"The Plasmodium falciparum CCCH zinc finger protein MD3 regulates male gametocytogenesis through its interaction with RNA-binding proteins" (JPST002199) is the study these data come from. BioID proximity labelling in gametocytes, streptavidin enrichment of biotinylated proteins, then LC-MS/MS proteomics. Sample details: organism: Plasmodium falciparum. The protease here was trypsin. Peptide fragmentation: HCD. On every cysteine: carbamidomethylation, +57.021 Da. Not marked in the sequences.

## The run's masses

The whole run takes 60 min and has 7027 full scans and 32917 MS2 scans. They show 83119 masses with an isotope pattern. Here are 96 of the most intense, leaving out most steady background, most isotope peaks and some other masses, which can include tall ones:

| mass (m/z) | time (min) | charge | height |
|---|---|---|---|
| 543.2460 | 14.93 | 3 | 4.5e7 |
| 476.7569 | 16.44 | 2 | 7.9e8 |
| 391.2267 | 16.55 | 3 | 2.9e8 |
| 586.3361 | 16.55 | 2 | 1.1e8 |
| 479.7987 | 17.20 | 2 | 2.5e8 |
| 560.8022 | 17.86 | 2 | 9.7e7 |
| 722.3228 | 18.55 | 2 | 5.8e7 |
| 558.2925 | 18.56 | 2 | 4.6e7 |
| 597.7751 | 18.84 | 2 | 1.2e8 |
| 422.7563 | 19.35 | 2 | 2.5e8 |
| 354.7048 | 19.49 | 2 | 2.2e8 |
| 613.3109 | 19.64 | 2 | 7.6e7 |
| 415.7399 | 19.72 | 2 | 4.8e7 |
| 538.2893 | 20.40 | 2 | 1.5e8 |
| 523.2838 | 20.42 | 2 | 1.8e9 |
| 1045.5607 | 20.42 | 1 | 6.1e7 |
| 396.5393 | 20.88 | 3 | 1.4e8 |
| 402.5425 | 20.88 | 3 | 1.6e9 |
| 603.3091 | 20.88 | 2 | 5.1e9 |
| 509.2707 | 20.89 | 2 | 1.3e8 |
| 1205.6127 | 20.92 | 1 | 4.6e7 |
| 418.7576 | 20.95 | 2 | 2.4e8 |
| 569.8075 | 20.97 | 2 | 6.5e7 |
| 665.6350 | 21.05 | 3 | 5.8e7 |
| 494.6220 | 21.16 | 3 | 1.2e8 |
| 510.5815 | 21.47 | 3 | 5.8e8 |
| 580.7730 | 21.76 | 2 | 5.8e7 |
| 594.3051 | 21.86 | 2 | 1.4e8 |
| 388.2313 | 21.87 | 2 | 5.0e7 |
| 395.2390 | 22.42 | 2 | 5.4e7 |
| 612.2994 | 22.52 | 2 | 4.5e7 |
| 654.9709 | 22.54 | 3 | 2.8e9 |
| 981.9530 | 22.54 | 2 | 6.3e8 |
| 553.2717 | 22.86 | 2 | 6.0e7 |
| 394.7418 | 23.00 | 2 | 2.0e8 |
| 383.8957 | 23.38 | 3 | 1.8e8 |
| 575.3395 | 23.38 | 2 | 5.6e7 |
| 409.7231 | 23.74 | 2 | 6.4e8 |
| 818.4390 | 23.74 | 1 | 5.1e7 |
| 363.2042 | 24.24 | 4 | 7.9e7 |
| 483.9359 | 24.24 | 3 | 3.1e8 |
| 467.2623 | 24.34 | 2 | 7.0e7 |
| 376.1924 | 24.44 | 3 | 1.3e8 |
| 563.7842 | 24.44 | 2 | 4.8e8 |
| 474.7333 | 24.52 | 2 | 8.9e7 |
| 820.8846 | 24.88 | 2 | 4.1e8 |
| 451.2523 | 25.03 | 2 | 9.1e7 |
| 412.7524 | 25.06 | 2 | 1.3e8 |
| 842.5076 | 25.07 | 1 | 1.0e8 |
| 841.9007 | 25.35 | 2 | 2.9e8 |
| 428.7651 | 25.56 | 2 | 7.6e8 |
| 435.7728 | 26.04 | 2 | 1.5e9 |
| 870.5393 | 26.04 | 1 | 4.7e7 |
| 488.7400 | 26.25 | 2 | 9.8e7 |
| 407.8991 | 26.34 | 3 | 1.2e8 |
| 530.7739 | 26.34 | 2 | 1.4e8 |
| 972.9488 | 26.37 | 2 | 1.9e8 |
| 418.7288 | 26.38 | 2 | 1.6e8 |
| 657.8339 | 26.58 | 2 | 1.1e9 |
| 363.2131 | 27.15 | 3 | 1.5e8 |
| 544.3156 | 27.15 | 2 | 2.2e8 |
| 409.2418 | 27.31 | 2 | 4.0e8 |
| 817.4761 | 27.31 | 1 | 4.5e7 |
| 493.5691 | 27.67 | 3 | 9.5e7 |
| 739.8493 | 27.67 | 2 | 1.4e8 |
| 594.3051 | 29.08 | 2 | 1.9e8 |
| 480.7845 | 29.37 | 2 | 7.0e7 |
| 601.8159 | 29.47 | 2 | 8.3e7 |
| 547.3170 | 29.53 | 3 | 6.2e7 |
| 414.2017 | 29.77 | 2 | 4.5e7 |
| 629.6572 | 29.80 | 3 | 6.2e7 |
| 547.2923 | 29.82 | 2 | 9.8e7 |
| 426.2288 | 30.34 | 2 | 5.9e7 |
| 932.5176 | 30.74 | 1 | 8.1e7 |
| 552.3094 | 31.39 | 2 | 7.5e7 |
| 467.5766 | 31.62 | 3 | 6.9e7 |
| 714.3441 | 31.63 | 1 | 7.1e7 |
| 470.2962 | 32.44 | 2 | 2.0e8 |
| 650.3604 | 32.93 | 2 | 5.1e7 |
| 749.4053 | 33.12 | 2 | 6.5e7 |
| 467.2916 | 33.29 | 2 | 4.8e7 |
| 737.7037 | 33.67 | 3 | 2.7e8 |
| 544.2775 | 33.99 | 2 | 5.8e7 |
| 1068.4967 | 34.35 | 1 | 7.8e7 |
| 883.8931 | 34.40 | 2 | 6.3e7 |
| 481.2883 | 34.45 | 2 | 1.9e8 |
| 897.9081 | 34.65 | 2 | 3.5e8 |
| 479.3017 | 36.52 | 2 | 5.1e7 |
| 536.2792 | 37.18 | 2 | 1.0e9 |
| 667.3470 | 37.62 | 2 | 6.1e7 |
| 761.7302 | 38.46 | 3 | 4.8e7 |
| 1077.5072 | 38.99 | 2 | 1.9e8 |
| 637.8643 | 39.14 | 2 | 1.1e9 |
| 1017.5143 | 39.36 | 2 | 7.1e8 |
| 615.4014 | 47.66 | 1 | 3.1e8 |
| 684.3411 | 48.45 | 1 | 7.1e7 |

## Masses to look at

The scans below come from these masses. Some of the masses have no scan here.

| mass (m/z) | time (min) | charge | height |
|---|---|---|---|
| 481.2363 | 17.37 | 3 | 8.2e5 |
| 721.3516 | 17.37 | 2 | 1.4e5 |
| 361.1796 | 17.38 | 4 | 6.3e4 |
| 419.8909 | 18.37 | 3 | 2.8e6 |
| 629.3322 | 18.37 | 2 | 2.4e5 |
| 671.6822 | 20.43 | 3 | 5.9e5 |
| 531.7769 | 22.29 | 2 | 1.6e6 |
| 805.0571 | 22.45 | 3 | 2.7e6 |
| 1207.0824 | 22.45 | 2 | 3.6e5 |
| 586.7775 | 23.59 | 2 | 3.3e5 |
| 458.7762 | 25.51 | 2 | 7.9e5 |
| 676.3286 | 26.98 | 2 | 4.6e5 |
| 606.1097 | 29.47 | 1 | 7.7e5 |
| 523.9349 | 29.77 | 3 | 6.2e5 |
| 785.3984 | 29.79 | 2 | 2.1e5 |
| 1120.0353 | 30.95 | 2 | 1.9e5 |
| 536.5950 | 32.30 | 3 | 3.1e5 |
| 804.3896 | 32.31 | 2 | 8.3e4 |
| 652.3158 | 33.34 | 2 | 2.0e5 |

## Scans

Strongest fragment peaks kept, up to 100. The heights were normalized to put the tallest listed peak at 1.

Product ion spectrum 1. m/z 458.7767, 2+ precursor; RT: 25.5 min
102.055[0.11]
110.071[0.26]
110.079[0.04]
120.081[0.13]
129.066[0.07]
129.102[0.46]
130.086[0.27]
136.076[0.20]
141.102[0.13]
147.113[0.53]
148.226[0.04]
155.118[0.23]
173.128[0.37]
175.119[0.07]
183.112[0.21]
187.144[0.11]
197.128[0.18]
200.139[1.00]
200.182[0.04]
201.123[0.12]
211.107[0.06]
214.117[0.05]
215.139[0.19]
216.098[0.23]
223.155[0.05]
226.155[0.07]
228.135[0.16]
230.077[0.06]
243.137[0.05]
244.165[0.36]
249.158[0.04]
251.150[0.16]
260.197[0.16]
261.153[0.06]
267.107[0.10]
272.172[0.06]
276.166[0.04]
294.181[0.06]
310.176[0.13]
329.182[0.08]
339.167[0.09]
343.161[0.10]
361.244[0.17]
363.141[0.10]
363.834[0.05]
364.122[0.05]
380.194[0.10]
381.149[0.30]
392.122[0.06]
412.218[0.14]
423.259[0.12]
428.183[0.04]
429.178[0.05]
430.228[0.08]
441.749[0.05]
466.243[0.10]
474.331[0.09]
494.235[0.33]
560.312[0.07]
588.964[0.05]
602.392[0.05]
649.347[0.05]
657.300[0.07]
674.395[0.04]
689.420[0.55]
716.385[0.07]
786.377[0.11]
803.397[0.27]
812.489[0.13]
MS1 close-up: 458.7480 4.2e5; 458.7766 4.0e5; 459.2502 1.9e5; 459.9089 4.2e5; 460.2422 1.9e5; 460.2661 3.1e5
Putative peptide: NISQITIK, 0.99
Ions assigned: {"a(2)": 200.139, "y(6)": 689.420, "y(1)": 147.113, "y(1)-H2O": 129.102, "y(1)-NH3": 130.086, "y(3)": 361.244, "b(2)": 228.135, "y(2)": 260.197, "y(4)": 474.331, "internal SQIT": 430.228, "internal ISQ": 329.182, "b(2)-NH3": 211.107, "y(5)": 602.392}

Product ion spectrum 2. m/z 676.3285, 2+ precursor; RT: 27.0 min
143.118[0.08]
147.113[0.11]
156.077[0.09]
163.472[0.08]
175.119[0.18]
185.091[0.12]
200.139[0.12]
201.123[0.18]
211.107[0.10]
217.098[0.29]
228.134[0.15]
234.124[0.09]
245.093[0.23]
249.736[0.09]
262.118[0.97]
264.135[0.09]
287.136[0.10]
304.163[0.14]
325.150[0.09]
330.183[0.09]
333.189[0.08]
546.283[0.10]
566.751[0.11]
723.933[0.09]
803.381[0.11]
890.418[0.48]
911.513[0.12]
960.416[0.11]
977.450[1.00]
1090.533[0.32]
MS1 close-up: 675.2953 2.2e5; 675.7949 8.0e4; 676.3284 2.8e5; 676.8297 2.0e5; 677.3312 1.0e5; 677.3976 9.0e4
Putative peptide: FNISSQEIEER, 0.99
Ions assigned: {"y(8)": 977.450, "b(2)": 262.118, "y(7)": 890.418, "y(9)": 1090.533, "b(2)-NH3": 245.093, "internal IS": 201.123, "y(1)": 175.119, "internal NI": 228.134, "y(2)": 304.163, "internal NI-CO": 200.139, "y(6)": 803.381, "y(8)-NH3": 960.416, "y(2)-NH3": 287.136, "y(4)": 546.283, "a(2)": 234.124}

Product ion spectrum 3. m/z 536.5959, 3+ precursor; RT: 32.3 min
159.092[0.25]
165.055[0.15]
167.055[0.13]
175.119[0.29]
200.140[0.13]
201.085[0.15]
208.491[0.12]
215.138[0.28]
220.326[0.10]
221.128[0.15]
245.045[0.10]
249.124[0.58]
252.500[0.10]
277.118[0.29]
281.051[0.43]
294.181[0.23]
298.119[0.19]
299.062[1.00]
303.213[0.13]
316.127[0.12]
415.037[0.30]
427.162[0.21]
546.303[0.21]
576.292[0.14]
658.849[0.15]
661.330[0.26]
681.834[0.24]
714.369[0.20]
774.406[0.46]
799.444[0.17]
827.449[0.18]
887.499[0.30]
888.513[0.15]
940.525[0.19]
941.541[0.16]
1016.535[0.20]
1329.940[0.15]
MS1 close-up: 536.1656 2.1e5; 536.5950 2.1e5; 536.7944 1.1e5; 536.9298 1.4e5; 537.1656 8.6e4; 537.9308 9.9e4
Putative peptide: FEEWEILDNEKR, 0.99
Ions assigned: {"a(2)": 249.124, "y(6)": 774.406, "y(7)": 887.499, "y(1)": 175.119, "b(2)": 277.118, "y(5)": 661.330, "imm. W": 159.092, "y(4)": 546.303, "y(8)": 1016.535, "y(2)": 303.213}

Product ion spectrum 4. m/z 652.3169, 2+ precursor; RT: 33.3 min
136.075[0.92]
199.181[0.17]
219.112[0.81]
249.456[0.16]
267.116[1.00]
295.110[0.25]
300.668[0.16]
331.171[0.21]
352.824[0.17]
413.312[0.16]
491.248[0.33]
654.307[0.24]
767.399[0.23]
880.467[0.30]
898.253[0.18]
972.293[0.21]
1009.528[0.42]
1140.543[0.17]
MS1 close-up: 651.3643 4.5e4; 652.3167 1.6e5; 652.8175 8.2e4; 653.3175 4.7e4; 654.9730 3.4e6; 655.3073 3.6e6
Putative peptide: YMELLYSAADK, 0.99
Ions assigned: {"a(2)": 267.116, "imm. Y": 136.075, "y(9)": 1009.528, "y(5)": 491.248, "y(8)": 880.467, "b(2)": 295.110, "y(6)": 654.307, "y(7)": 767.399, "y(10)": 1140.543}

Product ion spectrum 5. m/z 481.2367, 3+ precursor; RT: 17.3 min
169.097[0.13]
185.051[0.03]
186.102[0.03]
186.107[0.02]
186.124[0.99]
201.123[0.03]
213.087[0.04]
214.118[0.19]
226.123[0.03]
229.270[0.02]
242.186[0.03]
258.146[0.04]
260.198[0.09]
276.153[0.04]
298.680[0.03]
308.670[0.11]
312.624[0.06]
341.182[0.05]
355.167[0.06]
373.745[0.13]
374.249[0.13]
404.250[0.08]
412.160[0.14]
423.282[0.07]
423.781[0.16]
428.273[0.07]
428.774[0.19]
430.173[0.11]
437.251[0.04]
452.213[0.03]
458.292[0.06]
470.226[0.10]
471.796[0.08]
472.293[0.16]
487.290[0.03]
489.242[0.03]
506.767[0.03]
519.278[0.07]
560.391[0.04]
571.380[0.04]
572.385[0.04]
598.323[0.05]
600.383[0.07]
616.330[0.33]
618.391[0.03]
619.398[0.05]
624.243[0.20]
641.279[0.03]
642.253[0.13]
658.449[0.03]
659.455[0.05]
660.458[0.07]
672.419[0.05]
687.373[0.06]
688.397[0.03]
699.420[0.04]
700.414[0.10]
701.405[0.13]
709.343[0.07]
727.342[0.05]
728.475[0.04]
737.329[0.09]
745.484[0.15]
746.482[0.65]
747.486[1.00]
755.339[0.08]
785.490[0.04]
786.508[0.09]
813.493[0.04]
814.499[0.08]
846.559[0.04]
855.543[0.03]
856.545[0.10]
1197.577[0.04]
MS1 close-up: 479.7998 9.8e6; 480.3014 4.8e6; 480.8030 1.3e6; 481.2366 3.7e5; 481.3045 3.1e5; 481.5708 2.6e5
Putative peptide: EYHPDIAPDKEK, 0.99
Ions assigned: {"y(5)": 616.330, "b(5)-H2O": 624.243, "b(3)-H2O": 412.160, "b(5)": 642.253, "y(5)(2+)": 308.670, "b(3)": 430.173, "internal PDKE": 470.226, "b(6)-H2O": 737.329, "b(6)": 755.339, "y(3)": 404.250, "y(4)": 519.278, "b(5)-H2O(2+)": 312.624, "y(6)": 687.373, "a(6)": 727.342, "internal PDK": 341.182, "y(5)-H2O": 598.323, "y(2)": 276.153, "y(2)-H2O": 258.146, "y(9)(2+)": 506.767}

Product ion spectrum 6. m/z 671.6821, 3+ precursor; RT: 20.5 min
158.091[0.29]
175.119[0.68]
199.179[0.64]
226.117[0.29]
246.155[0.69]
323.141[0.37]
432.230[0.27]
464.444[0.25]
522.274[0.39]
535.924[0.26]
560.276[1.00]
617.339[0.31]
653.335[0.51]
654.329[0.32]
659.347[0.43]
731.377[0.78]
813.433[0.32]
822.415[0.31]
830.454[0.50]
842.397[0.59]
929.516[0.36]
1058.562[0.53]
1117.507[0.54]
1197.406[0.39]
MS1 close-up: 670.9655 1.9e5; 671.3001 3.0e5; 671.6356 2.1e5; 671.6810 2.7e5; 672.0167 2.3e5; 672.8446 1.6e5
Putative peptide: NKNIEENIEVVNNNNKK, 0.90
Ions assigned: {"y(6)": 731.377, "b(7)": 842.397, "y(9)": 1058.562, "y(7)": 830.454, "y(8)": 929.516, "y(7)-NH3": 813.433, "y(5)": 617.339, "b(2)-NH3": 226.117}

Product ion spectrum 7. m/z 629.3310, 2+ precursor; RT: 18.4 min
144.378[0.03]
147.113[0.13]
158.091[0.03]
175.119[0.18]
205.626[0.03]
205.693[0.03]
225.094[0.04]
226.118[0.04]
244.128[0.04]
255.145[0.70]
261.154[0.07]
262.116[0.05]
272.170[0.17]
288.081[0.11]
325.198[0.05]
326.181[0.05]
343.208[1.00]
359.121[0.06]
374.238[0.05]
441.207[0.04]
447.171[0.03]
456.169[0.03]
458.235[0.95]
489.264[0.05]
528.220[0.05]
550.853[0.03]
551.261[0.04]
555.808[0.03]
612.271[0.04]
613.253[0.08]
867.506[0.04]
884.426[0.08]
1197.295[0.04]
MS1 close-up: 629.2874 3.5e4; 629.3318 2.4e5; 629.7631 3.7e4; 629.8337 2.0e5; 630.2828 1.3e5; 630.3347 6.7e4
Putative peptide: FNEHKIDINK, 0.90
Ions assigned: {"y(1)": 147.113, "b(7)": 884.426, "y(2)": 261.154, "y(4)": 489.264, "b(2)": 262.116, "b(4)": 528.220, "y(3)": 374.238, "y(7)": 867.506, "y(2)-NH3": 244.128, "y(9)(2+)": 555.808}

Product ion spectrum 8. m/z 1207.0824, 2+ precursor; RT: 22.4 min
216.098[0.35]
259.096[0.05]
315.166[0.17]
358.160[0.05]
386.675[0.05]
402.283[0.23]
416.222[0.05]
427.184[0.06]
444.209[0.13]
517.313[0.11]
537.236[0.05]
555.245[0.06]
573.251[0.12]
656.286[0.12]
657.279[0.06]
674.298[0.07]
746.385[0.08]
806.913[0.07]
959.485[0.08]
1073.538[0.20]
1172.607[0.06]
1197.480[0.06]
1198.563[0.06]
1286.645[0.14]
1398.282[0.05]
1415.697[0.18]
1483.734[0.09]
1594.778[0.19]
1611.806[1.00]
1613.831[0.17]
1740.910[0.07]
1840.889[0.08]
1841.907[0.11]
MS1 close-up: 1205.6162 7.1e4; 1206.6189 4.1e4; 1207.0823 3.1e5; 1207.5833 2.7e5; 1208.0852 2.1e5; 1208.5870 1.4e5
Putative peptide: TNVEETQPVENVNNVNDDVRK, 0.99
Ions assigned: {"y(14)": 1611.806, "b(2)": 216.098, "y(3)": 402.283, "y(9)": 1073.538, "y(14)-NH3": 1594.778, "y(12)": 1415.697, "b(3)": 315.166, "y(11)": 1286.645, "b(4)": 444.209, "b(6)-H2O": 656.286, "b(5)": 573.251, "y(4)": 517.313, "y(8)": 959.485, "y(6)": 746.385, "b(6)": 674.298, "b(6)-NH3": 657.279, "b(4)-NH3": 427.184, "b(5)-H2O": 555.245, "y(10)": 1172.607, "parent-NH3(2+)": 1198.563, "internal VEE": 358.160}

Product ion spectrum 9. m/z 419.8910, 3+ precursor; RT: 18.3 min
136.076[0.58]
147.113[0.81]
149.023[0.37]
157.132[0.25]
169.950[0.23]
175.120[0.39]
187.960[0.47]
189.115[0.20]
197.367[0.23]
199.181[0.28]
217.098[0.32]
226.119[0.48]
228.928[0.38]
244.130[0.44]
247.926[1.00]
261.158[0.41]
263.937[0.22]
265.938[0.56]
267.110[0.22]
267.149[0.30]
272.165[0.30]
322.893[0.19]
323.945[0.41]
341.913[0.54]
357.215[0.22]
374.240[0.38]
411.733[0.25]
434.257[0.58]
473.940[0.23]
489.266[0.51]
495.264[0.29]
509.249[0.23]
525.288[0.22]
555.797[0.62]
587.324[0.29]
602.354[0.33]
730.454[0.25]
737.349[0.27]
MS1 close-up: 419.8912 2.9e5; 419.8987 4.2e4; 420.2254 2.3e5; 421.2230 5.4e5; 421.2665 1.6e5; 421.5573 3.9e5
Same neutral mass as scan 7, in a different charge state and at about the same time. Recurring here: scan 7's y(1), y(2), y(3), y(4) and y(9)(2+).
Putative peptide: FNEHKIDINK, 0.99
Ions assigned: {"y(1)": 147.113, "y(9)(2+)": 555.797, "y(7)(2+)": 434.257, "y(4)": 489.266, "y(2)-NH3": 244.130, "y(2)": 261.158, "y(3)": 374.240, "y(5)": 602.354, "y(6)": 730.454, "internal NEHK": 509.249, "y(3)-NH3": 357.215}

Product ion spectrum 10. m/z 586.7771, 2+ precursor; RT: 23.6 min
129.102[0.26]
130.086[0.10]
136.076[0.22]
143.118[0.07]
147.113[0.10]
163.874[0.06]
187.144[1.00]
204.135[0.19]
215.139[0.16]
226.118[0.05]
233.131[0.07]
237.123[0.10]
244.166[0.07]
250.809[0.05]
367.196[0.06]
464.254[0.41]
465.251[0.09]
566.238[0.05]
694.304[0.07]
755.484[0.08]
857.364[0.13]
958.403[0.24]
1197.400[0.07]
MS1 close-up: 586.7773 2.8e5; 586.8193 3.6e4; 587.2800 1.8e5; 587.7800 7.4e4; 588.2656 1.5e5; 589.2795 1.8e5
Putative peptide: TLTYDDPYGK, 0.99
Ions assigned: {"a(2)": 187.144, "y(4)": 464.254, "y(1)-H2O": 129.102, "y(8)": 958.403, "imm. Y": 136.076, "y(2)": 204.135, "b(2)": 215.139, "y(7)": 857.364, "y(1)": 147.113, "y(1)-NH3": 130.086, "y(6)": 694.304, "y(3)": 367.196}

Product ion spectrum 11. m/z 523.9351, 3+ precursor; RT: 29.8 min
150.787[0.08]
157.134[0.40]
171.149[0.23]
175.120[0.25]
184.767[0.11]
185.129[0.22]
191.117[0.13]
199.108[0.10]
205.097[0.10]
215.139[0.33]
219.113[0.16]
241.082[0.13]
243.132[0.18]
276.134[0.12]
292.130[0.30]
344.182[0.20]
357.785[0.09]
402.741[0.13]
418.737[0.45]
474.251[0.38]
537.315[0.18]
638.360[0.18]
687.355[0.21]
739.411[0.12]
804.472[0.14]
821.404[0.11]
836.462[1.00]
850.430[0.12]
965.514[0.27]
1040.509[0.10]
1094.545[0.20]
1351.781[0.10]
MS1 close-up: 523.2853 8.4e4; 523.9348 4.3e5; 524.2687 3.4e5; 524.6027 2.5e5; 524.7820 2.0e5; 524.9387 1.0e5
Putative peptide: SGFALEEPTTFSKR, 0.99
Ions assigned: {"y(7)": 836.462, "y(7)(2+)": 418.737, "internal AL-CO": 157.134, "y(8)-H2O(2+)": 474.251, "internal LE-CO": 215.139, "b(3)": 292.130, "y(8)": 965.514, "y(1)": 175.120, "internal AL": 185.129, "y(9)": 1094.545, "y(5)": 638.360, "y(4)": 537.315, "internal LE": 243.132, "internal FA": 219.113, "internal FA-CO": 191.117, "internal GFA": 276.134, "y(6)": 739.411, "internal GF": 205.097, "internal PT": 199.108}

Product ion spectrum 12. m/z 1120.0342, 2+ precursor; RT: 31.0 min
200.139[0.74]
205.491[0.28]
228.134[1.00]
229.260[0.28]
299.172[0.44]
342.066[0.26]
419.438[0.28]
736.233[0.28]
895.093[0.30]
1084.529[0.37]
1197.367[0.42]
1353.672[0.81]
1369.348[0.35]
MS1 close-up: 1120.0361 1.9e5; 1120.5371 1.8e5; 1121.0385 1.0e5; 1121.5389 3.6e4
Putative peptide: NLANEENTPTAPHLIENQYA, 0.60
Ions assigned: {"b(2)": 228.134, "y(12)": 1353.672, "a(2)": 200.139, "b(3)": 299.172, "y(9)": 1084.529}

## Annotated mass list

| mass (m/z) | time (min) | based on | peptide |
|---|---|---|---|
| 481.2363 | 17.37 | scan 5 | EYHPDIAPDKEK |
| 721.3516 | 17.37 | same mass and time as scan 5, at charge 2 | EYHPDIAPDKEK |
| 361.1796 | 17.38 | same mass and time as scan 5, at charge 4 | EYHPDIAPDKEK |
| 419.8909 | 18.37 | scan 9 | FNEHKIDINK |
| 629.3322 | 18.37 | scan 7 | FNEHKIDINK |
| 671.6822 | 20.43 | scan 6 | NKNIEENIEVVNNNNKK |
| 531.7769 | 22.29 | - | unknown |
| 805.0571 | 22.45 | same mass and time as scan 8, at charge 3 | TNVEETQPVENVNNVNDDVRK |
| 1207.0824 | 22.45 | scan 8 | TNVEETQPVENVNNVNDDVRK |
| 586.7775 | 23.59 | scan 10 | TLTYDDPYGK |
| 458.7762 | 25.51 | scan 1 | NISQITIK |
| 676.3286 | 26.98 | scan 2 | FNISSQEIEER |
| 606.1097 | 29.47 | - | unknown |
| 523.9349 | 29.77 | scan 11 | SGFALEEPTTFSKR |
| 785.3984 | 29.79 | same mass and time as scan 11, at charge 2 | SGFALEEPTTFSKR |
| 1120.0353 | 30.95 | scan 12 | NLANEENTPTAPHLIENQYA (uncertain) |
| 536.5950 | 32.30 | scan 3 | FEEWEILDNEKR |
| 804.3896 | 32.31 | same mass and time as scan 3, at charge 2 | FEEWEILDNEKR |
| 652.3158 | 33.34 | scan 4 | YMELLYSAADK |